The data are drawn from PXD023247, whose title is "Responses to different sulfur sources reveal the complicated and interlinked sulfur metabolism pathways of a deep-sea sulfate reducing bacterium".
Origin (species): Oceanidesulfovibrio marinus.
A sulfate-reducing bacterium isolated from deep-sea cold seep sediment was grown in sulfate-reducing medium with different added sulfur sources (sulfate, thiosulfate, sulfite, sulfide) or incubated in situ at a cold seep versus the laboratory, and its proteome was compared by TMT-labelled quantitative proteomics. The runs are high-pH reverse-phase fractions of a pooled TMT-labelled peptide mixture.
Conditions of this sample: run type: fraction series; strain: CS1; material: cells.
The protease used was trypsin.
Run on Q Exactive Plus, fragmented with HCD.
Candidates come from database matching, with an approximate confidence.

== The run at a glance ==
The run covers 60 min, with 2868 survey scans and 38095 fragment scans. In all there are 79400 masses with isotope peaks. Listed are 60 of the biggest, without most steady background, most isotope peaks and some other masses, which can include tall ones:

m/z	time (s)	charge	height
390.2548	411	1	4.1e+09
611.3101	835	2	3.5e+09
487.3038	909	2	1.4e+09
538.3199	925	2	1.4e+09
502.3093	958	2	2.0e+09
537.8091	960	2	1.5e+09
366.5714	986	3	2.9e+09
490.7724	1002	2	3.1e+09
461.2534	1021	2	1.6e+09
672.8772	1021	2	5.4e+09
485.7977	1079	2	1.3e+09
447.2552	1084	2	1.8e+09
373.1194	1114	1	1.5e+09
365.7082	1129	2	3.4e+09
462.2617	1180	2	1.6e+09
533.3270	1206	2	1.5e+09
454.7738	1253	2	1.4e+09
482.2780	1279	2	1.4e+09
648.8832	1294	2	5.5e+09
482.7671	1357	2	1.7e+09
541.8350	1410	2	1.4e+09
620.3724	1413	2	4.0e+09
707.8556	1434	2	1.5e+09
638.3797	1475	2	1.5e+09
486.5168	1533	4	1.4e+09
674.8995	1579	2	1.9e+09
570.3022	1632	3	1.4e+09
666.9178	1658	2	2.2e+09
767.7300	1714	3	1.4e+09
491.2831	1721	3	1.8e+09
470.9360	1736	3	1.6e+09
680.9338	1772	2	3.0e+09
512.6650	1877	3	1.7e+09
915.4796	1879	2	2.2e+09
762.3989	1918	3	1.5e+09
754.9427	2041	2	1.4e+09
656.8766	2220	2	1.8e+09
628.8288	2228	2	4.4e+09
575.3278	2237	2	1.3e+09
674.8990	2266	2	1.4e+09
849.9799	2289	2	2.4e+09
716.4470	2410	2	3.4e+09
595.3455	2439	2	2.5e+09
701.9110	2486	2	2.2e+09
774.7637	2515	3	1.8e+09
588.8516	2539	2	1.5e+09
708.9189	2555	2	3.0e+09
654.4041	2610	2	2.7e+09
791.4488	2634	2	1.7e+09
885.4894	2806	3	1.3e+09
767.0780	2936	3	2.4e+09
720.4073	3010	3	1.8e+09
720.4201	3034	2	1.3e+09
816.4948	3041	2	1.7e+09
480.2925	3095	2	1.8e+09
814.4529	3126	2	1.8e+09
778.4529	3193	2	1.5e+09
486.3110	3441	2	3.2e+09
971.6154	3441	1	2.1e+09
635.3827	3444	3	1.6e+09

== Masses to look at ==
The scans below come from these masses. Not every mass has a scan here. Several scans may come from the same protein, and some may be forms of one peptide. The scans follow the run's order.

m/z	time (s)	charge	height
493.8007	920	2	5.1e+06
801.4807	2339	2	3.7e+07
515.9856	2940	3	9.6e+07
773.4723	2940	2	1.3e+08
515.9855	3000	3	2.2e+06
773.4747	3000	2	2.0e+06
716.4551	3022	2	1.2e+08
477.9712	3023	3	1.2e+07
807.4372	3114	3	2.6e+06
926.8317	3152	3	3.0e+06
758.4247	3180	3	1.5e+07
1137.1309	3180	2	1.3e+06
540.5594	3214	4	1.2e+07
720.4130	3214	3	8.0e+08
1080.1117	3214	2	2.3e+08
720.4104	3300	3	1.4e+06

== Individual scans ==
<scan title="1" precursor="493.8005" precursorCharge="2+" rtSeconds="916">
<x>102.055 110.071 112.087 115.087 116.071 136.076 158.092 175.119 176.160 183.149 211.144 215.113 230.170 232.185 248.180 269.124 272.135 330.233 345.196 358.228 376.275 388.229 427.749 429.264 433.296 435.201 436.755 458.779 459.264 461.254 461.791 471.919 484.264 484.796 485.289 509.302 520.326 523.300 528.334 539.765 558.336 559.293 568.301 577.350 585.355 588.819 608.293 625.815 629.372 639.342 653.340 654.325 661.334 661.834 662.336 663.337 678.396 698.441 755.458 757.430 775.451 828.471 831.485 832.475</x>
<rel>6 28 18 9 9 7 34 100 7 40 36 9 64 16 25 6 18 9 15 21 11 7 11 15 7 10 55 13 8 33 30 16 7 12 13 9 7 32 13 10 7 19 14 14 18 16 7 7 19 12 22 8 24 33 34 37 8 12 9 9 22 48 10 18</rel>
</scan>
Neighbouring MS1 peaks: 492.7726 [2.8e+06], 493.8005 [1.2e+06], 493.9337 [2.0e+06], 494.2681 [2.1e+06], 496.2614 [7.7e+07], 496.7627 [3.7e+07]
Matches:
1) [+229.1629]-QAVGLGGR, 0.99
From: Pyruvate:ferredoxin oxidoreductase (nifJ, A0ABX6NC80)
Fragment ions: {"175.119": "y1 +R", "459.264": "y5", "558.336": "y6 +V", "629.372": "y7 +A", "358.228": "b1 +[+229.1629]-Q", "429.264": "b2 +A", "528.334": "b3 +V", "585.355": "b4 +G", "698.441": "b5 +L", "755.458": "b6 +G", "158.092": "y1-NH3", "215.113": "y2-NH3", "272.135": "y3-NH3", "330.233": "a1", "484.796": "parent-H2O++", "485.289": "parent-NH3++", "112.087": "immonium R-NH3", "230.170": "whole tag"}

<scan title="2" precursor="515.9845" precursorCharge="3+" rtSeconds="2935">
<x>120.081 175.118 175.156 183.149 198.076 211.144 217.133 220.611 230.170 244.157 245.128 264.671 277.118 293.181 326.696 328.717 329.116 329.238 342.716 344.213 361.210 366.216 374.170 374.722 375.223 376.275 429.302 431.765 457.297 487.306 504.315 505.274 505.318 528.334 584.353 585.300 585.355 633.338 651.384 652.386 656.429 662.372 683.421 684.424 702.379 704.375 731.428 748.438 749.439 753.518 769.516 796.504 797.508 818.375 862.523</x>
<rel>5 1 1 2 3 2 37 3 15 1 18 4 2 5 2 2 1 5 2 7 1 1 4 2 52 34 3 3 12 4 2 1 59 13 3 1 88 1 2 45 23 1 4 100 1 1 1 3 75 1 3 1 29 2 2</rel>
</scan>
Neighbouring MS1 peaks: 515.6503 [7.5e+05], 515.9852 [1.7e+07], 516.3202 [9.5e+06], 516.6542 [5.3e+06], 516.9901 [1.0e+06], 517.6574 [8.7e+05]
Matches:
1) [+229.1629]-NLAGVLPFEK[+229.1629], 0.99
From: Pyruvate:ferredoxin oxidoreductase (nifJ, A0ABX6NC80)
Fragment ions: {"376.275": "y1 +K[+229.1629]", "505.318": "y2 +E", "652.386": "y3 +F", "326.696": "y3++", "749.439": "y4 +P", "375.223": "y4++", "862.523": "y5 +L", "431.765": "y5++", "344.213": "b1 +[+229.1629]-N", "457.297": "b2 +L", "528.334": "b3 +A", "585.355": "b4 +G", "684.424": "b5 +V", "797.508": "b6 +L", "487.306": "y2-H2O", "244.157": "y2-H2O++", "731.428": "y4-H2O", "366.216": "y4-H2O++", "429.302": "a2", "656.429": "a5", "769.516": "a6", "183.149": "internal LP-CO", "211.144": "internal LP", "217.133": "internal PF-CO", "245.128": "internal PF", "277.118": "internal FE", "374.170": "internal PFE", "120.081": "immonium F", "230.170": "whole tag"}

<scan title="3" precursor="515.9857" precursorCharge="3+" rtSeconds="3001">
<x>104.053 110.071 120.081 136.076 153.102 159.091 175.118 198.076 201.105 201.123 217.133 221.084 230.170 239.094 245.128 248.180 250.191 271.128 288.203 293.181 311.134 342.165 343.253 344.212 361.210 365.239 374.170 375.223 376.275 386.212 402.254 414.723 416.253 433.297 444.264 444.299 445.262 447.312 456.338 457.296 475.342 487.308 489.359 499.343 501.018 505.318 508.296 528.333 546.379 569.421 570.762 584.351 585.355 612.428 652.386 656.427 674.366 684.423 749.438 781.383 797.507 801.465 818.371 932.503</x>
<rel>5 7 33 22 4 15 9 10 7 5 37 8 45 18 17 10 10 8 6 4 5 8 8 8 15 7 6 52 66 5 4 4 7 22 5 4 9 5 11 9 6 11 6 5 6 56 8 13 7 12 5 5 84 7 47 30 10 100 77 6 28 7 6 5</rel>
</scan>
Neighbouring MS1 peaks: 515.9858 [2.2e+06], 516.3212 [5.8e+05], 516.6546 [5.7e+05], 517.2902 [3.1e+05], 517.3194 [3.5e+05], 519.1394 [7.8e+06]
Same precursor as scan 2. The peaks in common include scan 2's b4, b5, b6, y1, y2, y3, y4 and y4++.
Matches:
1) [+229.1629]-NLAGVLPFEK[+229.1629], 0.99
From: Pyruvate:ferredoxin oxidoreductase (nifJ, A0ABX6NC80)
Fragment ions: {"376.275": "y1 +K[+229.1629]", "505.318": "y2 +E", "652.386": "y3 +F", "749.438": "y4 +P", "375.223": "y4++", "344.212": "b1 +[+229.1629]-N", "457.296": "b2 +L", "528.333": "b3 +A", "585.355": "b4 +G", "684.423": "b5 +V", "797.507": "b6 +L", "487.308": "y2-H2O", "656.427": "a5", "217.133": "internal PF-CO", "245.128": "internal PF", "374.170": "internal PFE", "120.081": "immonium F", "230.170": "whole tag"}

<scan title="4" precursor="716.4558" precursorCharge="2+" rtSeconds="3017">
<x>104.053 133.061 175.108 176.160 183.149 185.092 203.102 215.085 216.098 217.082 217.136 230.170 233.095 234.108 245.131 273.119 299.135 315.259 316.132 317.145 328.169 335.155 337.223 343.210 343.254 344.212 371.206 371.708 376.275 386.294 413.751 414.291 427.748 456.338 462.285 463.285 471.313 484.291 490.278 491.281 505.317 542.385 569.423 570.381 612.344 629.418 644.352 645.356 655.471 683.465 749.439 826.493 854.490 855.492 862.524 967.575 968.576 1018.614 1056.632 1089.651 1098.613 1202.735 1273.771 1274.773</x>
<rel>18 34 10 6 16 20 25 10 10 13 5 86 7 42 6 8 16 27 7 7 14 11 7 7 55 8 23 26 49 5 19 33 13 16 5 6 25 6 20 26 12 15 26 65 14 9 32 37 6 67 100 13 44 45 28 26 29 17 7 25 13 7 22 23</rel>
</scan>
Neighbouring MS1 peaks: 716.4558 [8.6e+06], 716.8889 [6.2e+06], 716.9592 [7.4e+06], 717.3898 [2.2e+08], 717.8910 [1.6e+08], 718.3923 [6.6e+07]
Against scan 2, this peptide measures about 114.03 Da lighter. Recurring here: that scan's y1, y2, y4 and y5. Shifted by that mass: scan 2's b2 to 343.254 (b1 here), b3 to 414.291 (b2 here), b4 to 471.313 (b3 here), b5 to 570.381 (b4 here), b6 to 683.465 (b5 here).
Matches:
1) [+229.1629]-LAGVLPFEK[+229.1629], 0.99
From: Pyruvate:ferredoxin oxidoreductase (nifJ, A0ABX6NC80)
Fragment ions: {"376.275": "y1 +K[+229.1629]", "505.317": "y2 +E", "749.439": "y4 +PF", "862.524": "y5 +L", "1018.614": "y7 +GV", "1089.651": "y8 +A", "343.254": "b1 +[+229.1629]-L", "414.291": "b2 +A", "471.313": "b3 +G", "570.381": "b4 +V", "683.465": "b5 +L", "1056.632": "b8 +PFE", "315.259": "a1", "386.294": "a2", "542.385": "a4", "655.471": "a5", "230.170": "whole tag"}

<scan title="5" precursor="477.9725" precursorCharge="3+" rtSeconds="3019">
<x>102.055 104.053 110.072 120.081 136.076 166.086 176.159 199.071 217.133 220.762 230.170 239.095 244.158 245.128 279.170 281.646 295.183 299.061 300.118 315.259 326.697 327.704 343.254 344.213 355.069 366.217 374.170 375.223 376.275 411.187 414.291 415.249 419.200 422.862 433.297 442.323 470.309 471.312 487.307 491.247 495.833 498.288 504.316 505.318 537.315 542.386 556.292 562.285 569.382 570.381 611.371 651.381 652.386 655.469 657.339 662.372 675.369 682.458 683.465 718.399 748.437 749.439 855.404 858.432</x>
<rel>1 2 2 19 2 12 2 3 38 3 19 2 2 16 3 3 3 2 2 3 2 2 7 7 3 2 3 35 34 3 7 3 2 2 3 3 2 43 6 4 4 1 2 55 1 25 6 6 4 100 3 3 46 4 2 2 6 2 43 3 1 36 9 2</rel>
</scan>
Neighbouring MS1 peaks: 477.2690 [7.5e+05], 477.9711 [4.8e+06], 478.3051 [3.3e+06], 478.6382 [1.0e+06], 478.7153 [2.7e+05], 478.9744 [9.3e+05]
Same neutral mass as scan 4, at another charge and at about the same time. Shared peaks include scan 4's b1, b2, b3, b4, b5, y1, y2 and y4.
Matches:
1) [+229.1629]-LAGVLPFEK[+229.1629], 0.99
From: Pyruvate:ferredoxin oxidoreductase (nifJ, A0ABX6NC80)
Fragment ions: {"376.275": "y1 +K[+229.1629]", "505.318": "y2 +E", "652.386": "y3 +F", "326.697": "y3++", "749.439": "y4 +P", "375.223": "y4++", "343.254": "b1 +[+229.1629]-L", "414.291": "b2 +A", "471.312": "b3 +G", "570.381": "b4 +V", "683.465": "b5 +L", "487.307": "y2-H2O", "244.158": "y2-H2O++", "366.217": "y4-H2O++", "315.259": "a1", "542.386": "a4", "655.469": "a5", "217.133": "internal PF-CO", "245.128": "internal PF", "374.170": "internal PFE", "102.055": "immonium E", "120.081": "immonium F", "230.170": "whole tag"}

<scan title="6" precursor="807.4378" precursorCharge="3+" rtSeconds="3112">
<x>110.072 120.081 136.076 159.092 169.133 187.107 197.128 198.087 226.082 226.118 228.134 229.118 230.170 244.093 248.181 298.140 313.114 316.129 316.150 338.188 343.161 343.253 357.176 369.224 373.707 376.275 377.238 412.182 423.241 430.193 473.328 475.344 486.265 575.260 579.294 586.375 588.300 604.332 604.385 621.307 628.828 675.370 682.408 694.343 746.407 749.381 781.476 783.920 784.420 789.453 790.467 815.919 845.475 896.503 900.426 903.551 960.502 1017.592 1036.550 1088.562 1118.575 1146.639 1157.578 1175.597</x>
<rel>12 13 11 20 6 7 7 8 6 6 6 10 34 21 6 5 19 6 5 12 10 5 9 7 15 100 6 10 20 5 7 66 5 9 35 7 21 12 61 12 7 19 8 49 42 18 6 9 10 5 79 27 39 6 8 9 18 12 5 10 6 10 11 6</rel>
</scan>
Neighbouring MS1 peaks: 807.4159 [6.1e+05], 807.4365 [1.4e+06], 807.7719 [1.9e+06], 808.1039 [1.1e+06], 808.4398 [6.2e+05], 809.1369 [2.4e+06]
Matches:
1) [+229.1629]-M[+15.9949]NIAAVDQSVENLWEVK[+229.1629], 0.99
From: Pyruvate:ferredoxin oxidoreductase (nifJ, A0ABX6NC80)
Fragment ions: {"376.275": "y1 +K[+229.1629]", "475.344": "y2 +V", "604.385": "y3 +E", "790.467": "y4 +W", "903.551": "y5 +L", "1017.592": "y6 +N", "1146.639": "y7 +E", "604.332": "b3 +[+229.1629]-M[+15.9949]NI", "675.370": "b4 +A", "746.407": "b5 +A", "845.475": "b6 +V", "960.502": "b7 +D", "1088.562": "b8 +Q", "1175.597": "b9 +S", "586.375": "y3-H2O", "682.408": "b5-CH4SO", "781.476": "b6-CH4SO", "896.503": "b7-CH4SO", "1157.578": "b9-H2O", "187.107": "internal SV", "228.134": "internal NI", "229.118": "internal VE", "244.093": "internal DQ", "298.140": "internal SVE-H2O", "316.129": "internal WE", "316.150": "internal SVE", "343.161": "internal VDQ", "357.176": "internal ENL", "430.193": "internal VDQS", "159.092": "immonium W", "230.170": "whole tag"}

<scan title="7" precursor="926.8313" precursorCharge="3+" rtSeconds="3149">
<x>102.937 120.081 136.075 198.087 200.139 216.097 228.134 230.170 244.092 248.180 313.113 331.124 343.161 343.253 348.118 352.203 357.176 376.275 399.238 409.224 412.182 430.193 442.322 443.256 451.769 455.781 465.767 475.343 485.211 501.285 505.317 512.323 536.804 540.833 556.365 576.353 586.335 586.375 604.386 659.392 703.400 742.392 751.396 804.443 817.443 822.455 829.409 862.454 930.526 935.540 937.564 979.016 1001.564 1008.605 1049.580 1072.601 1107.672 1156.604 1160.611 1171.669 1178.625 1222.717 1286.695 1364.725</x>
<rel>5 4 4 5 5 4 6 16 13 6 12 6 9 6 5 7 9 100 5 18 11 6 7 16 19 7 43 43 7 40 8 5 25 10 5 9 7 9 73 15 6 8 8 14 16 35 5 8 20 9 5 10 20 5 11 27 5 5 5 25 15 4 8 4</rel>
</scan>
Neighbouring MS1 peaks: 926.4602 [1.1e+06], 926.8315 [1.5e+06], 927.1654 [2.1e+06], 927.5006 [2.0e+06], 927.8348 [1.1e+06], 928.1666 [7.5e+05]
Against scan 6, the neutral mass is about 358.18 Da heavier. Recurring here: that scan's y1, y2 and y3.
Matches:
1) [+229.1629]-IVNM[+15.9949]NIAAVDQSVENLW[+31.9898]EVK[+229.1629], 0.90
From: Pyruvate:ferredoxin oxidoreductase (nifJ, A0ABX6NC80)
Fragment ions: {"376.275": "y1 +K[+229.1629]", "475.343": "y2 +V", "604.386": "y3 +E", "822.455": "y4 +W[+31.9898]", "935.540": "y5 +L", "1049.580": "y6 +N", "1178.625": "y7 +E", "1364.725": "y9 +SV", "343.253": "b1 +[+229.1629]-I", "442.322": "b2 +V", "556.365": "b3 +N", "703.400": "b4 +M[+15.9949]", "817.443": "b5 +N", "930.526": "b6 +I", "1001.564": "b7 +A", "1072.601": "b8 +A", "1171.669": "b9 +V", "1286.695": "b10 +D", "586.375": "y3-H2O", "804.443": "y4-H2O", "1160.611": "y7-H2O", "937.564": "b7-CH4SO", "1008.605": "b8-CH4SO", "1107.672": "b9-CH4SO", "198.087": "internal QS-H2O", "200.139": "internal NI-CO", "216.097": "internal QS", "228.134": "internal NI", "244.092": "internal DQ", "313.113": "internal DQS-H2O", "331.124": "internal DQS", "343.161": "internal VDQ", "348.118": "internal W[+31.9898]E", "357.176": "internal ENL", "430.193": "internal VDQS", "230.170": "whole tag"}

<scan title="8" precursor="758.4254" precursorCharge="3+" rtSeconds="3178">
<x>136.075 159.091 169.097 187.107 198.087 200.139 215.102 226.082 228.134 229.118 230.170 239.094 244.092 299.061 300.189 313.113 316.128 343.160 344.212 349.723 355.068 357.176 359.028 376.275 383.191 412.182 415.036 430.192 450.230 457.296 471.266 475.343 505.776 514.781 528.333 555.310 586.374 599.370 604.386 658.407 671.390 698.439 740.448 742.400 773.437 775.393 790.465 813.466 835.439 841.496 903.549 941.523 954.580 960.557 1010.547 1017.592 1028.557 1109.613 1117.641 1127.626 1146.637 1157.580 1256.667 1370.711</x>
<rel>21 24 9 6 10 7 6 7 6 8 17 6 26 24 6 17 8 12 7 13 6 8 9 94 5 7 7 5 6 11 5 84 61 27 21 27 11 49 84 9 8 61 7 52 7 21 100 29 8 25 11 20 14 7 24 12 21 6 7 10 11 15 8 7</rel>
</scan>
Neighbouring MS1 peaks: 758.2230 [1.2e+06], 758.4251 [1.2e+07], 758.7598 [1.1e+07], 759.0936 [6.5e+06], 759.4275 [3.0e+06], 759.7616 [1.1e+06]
Against scan 6, this peptide measures about 147.04 Da lighter. Shared peaks include scan 6's y1, y2, y3, y4, y5, y6 and y7. Shifted by that mass: that scan's b3 to 457.296 (b2 here), b4 to 528.333 (b3 here), b5 to 599.370 (b4 here), b6 to 698.439 (b5 here), b7 to 813.466 (b6 here).
Matches:
1) [+229.1629]-NIAAVDQSVENLWEVK[+229.1629], 0.99
From: Pyruvate:ferredoxin oxidoreductase (nifJ, A0ABX6NC80)
Fragment ions: {"376.275": "y1 +K[+229.1629]", "475.343": "y2 +V", "604.386": "y3 +E", "790.465": "y4 +W", "903.549": "y5 +L", "1017.592": "y6 +N", "1146.637": "y7 +E", "344.212": "b1 +[+229.1629]-N", "457.296": "b2 +I", "528.333": "b3 +A", "599.370": "b4 +A", "698.439": "b5 +V", "813.466": "b6 +D", "941.523": "b7 +Q", "1028.557": "b8 +S", "1127.626": "b9 +V", "1256.667": "b10 +E", "1370.711": "b11 +N", "586.374": "y3-H2O", "773.437": "y4-NH3", "1010.547": "b8-H2O", "1109.613": "b9-H2O", "169.097": "internal SV-H2O", "187.107": "internal SV", "200.139": "internal NL-CO", "215.102": "internal VD", "228.134": "internal NL", "229.118": "internal VE", "244.092": "internal DQ", "316.128": "internal WE", "343.160": "internal VDQ", "357.176": "internal ENL", "430.192": "internal VDQS", "159.091": "immonium W", "230.170": "whole tag"}

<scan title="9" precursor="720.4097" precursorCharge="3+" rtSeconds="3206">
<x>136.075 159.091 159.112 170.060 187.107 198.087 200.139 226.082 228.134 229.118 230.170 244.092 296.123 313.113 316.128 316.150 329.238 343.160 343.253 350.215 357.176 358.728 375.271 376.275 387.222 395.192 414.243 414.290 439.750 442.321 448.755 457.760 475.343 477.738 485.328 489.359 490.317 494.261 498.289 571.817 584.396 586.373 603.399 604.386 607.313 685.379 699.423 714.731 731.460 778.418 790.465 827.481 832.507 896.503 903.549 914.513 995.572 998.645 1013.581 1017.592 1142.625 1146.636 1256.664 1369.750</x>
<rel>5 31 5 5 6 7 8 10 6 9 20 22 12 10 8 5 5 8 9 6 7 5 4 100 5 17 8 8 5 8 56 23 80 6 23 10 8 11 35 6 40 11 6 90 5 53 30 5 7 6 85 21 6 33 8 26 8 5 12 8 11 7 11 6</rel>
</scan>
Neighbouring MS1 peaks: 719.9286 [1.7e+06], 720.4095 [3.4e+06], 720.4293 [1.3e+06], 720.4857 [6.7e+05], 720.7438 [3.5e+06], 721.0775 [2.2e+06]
Compared with scan 8, the neutral mass is about 114.05 Da lighter. Shared peaks include that scan's y1, y2, y3, y4, y5, y6 and y7. Moved by the same mass: scan 8's b2 to 343.253 (b1 here), b3 to 414.290 (b2 here), b4 to 485.328 (b3 here), b5 to 584.396 (b4 here), b6 to 699.423 (b5 here).
Matches:
1) [+229.1629]-IAAVDQSVENLWEVK[+229.1629], 0.99
From: Pyruvate:ferredoxin oxidoreductase (nifJ, A0ABX6NC80)
Fragment ions: {"376.275": "y1 +K[+229.1629]", "475.343": "y2 +V", "604.386": "y3 +E", "790.465": "y4 +W", "903.549": "y5 +L", "1017.592": "y6 +N", "1146.636": "y7 +E", "343.253": "b1 +[+229.1629]-I", "414.290": "b2 +A", "485.328": "b3 +A", "584.396": "b4 +V", "699.423": "b5 +D", "827.481": "b6 +Q", "914.513": "b7 +S", "1013.581": "b8 +V", "1142.625": "b9 +E", "1256.664": "b10 +N", "1369.750": "b11 +L", "586.373": "y3-H2O", "387.222": "y4-NH3++", "896.503": "b7-H2O", "995.572": "b8-H2O", "714.731": "parent-NH3+++", "159.112": "internal SV-CO", "187.107": "internal SV", "200.139": "internal NL-CO", "228.134": "internal NL", "229.118": "internal VE", "244.092": "internal DQ", "316.128": "internal WE", "316.150": "internal SVE", "343.160": "internal VDQ", "357.176": "internal ENL", "159.091": "immonium W", "230.170": "whole tag"}

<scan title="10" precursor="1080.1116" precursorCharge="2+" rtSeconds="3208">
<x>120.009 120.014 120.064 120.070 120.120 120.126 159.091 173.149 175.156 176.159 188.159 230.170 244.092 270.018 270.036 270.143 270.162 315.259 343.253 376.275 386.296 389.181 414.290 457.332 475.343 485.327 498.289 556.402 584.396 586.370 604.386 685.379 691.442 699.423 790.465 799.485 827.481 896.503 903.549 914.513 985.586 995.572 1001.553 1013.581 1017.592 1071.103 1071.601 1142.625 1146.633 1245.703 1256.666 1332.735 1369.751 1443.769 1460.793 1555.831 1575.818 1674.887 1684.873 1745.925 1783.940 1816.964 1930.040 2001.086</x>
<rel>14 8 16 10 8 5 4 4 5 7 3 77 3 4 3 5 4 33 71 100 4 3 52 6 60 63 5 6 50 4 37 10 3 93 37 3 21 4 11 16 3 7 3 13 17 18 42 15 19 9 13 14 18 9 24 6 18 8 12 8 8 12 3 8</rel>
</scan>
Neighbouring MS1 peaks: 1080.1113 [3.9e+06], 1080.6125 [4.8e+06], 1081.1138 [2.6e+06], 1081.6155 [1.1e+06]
The same neutral mass as scan 9, in a different charge state and at about the same time. Shared peaks include that scan's b11, y1, y2, y3, y4, y5, y6 and y7.
Matches:
1) [+229.1629]-IAAVDQSVENLWEVK[+229.1629], 0.99
From: Pyruvate:ferredoxin oxidoreductase (nifJ, A0ABX6NC80)
Fragment ions: {"376.275": "y1 +K[+229.1629]", "475.343": "y2 +V", "604.386": "y3 +E", "790.465": "y4 +W", "903.549": "y5 +L", "1017.592": "y6 +N", "1146.633": "y7 +E", "1245.703": "y8 +V", "1332.735": "y9 +S", "1460.793": "y10 +Q", "1575.818": "y11 +D", "1674.887": "y12 +V", "1745.925": "y13 +A", "1816.964": "y14 +A", "343.253": "b1 +[+229.1629]-I", "414.290": "b2 +A", "485.327": "b3 +A", "584.396": "b4 +V", "699.423": "b5 +D", "827.481": "b6 +Q", "914.513": "b7 +S", "1013.581": "b8 +V", "1142.625": "b9 +E", "1256.666": "b10 +N", "1369.751": "b11 +L", "1555.831": "b12 +W", "1684.873": "b13 +E", "1783.940": "b14 +V", "586.370": "y3-H2O", "1443.769": "y10-NH3", "896.503": "b7-H2O", "995.572": "b8-H2O", "315.259": "a1", "386.296": "a2", "457.332": "a3", "556.402": "a4", "799.485": "a6", "985.586": "a8", "1071.103": "parent-H2O++", "1071.601": "parent-NH3++", "244.092": "internal DQ", "159.091": "immonium W", "230.170": "whole tag"}

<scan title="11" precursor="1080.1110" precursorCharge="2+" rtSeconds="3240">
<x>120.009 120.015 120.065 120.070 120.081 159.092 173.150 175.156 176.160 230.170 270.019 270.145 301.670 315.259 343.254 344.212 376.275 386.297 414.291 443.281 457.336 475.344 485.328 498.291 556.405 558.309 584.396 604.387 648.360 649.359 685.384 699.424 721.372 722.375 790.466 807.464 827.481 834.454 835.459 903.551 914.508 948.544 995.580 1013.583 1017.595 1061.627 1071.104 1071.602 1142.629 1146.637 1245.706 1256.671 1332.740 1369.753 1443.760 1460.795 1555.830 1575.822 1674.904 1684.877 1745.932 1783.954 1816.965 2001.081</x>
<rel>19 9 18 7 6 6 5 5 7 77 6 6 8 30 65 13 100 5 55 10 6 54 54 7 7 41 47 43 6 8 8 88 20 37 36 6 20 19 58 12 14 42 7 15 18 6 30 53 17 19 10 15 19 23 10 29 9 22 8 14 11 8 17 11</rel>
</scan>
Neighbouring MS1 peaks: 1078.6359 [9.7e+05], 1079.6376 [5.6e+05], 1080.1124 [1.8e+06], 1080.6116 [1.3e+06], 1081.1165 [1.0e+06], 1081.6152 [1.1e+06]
Same neutral mass as scan 9, in a different charge state. The peaks in common include scan 9's b11, y1, y2, y3, y4, y5, y6 and y7.
Matches:
1) [+229.1629]-IAAVDQSVENLWEVK[+229.1629], 0.99
From: Pyruvate:ferredoxin oxidoreductase (nifJ, A0ABX6NC80)
Fragment ions: {"376.275": "y1 +K[+229.1629]", "475.344": "y2 +V", "604.387": "y3 +E", "790.466": "y4 +W", "903.551": "y5 +L", "1017.595": "y6 +N", "1146.637": "y7 +E", "1245.706": "y8 +V", "1332.740": "y9 +S", "1460.795": "y10 +Q", "1575.822": "y11 +D", "1674.904": "y12 +V", "1745.932": "y13 +A", "1816.965": "y14 +A", "343.254": "b1 +[+229.1629]-I", "414.291": "b2 +A", "485.328": "b3 +A", "584.396": "b4 +V", "699.424": "b5 +D", "827.481": "b6 +Q", "914.508": "b7 +S", "1013.583": "b8 +V", "1142.629": "b9 +E", "1256.671": "b10 +N", "1369.753": "b11 +L", "1555.830": "b12 +W", "1684.877": "b13 +E", "1783.954": "b14 +V", "1443.760": "y10-NH3", "995.580": "b8-H2O", "315.259": "a1", "386.297": "a2", "457.336": "a3", "556.405": "a4", "1071.104": "parent-H2O++", "1071.602": "parent-NH3++", "159.092": "immonium W", "230.170": "whole tag"}

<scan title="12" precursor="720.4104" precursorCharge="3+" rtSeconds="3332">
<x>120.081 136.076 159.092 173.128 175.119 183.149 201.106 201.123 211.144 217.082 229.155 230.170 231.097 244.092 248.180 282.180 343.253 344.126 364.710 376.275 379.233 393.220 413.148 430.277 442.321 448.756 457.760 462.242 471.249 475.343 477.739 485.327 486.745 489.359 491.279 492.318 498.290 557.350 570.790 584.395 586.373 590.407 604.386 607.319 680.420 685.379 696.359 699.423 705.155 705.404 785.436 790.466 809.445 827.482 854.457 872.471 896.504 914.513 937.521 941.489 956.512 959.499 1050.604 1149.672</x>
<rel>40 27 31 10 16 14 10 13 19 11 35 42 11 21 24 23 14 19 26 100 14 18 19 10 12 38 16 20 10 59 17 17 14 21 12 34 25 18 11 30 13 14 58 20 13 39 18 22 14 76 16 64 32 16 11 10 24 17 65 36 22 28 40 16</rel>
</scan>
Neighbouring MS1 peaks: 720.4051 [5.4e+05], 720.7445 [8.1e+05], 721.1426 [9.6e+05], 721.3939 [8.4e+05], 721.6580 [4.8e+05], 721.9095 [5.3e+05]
Same neutral mass as scan 10, at another charge, but 2 min later. Recurring here: scan 10's b4, b5, b6, b7, y1, y2, y3 and y4.
Matches:
1) [+229.1629]-IAAVDQSVENLWEVK[+229.1629], 0.99
From: Pyruvate:ferredoxin oxidoreductase (nifJ, A0ABX6NC80)
Fragment ions: {"376.275": "y1 +K[+229.1629]", "475.343": "y2 +V", "604.386": "y3 +E", "790.466": "y4 +W", "343.253": "b1 +[+229.1629]-I", "485.327": "b3 +AA", "584.395": "b4 +V", "699.423": "b5 +D", "827.482": "b6 +Q", "914.513": "b7 +S", "586.373": "y3-H2O", "896.504": "b7-H2O", "159.092": "immonium W", "230.170": "whole tag"}

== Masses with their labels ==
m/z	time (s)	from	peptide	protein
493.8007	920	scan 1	[+229.1629]-QAVGLGGR	nifJ
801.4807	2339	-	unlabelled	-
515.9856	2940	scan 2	[+229.1629]-NLAGVLPFEK[+229.1629]	nifJ
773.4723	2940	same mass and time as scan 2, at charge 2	[+229.1629]-NLAGVLPFEK[+229.1629]	nifJ
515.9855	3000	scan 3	[+229.1629]-NLAGVLPFEK[+229.1629]	nifJ
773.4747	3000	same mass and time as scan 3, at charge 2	[+229.1629]-NLAGVLPFEK[+229.1629]	nifJ
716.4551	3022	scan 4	[+229.1629]-LAGVLPFEK[+229.1629]	nifJ
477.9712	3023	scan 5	[+229.1629]-LAGVLPFEK[+229.1629]	nifJ
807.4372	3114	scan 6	[+229.1629]-M[+15.9949]NIAAVDQSVENLWEVK[+229.1629]	nifJ
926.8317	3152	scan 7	[+229.1629]-IVNM[+15.9949]NIAAVDQSVENLW[+31.9898]EVK[+229.1629]	nifJ
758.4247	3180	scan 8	[+229.1629]-NIAAVDQSVENLWEVK[+229.1629]	nifJ
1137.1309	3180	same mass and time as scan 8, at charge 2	[+229.1629]-NIAAVDQSVENLWEVK[+229.1629]	nifJ
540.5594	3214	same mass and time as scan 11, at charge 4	[+229.1629]-IAAVDQSVENLWEVK[+229.1629]	nifJ
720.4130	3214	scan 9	[+229.1629]-IAAVDQSVENLWEVK[+229.1629]	nifJ
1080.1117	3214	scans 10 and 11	[+229.1629]-IAAVDQSVENLWEVK[+229.1629]	nifJ
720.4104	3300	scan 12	[+229.1629]-IAAVDQSVENLWEVK[+229.1629]	nifJ

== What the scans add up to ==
- Scans 1, 2, 3, 4, 5, 6, 7, 8, 9, 10, 11 and 12: 7 peptides of Pyruvate:ferredoxin oxidoreductase (nifJ, A0ABX6NC80). These scans cover residues 548-555, 566-575 and 595-614 of its 1219 residues.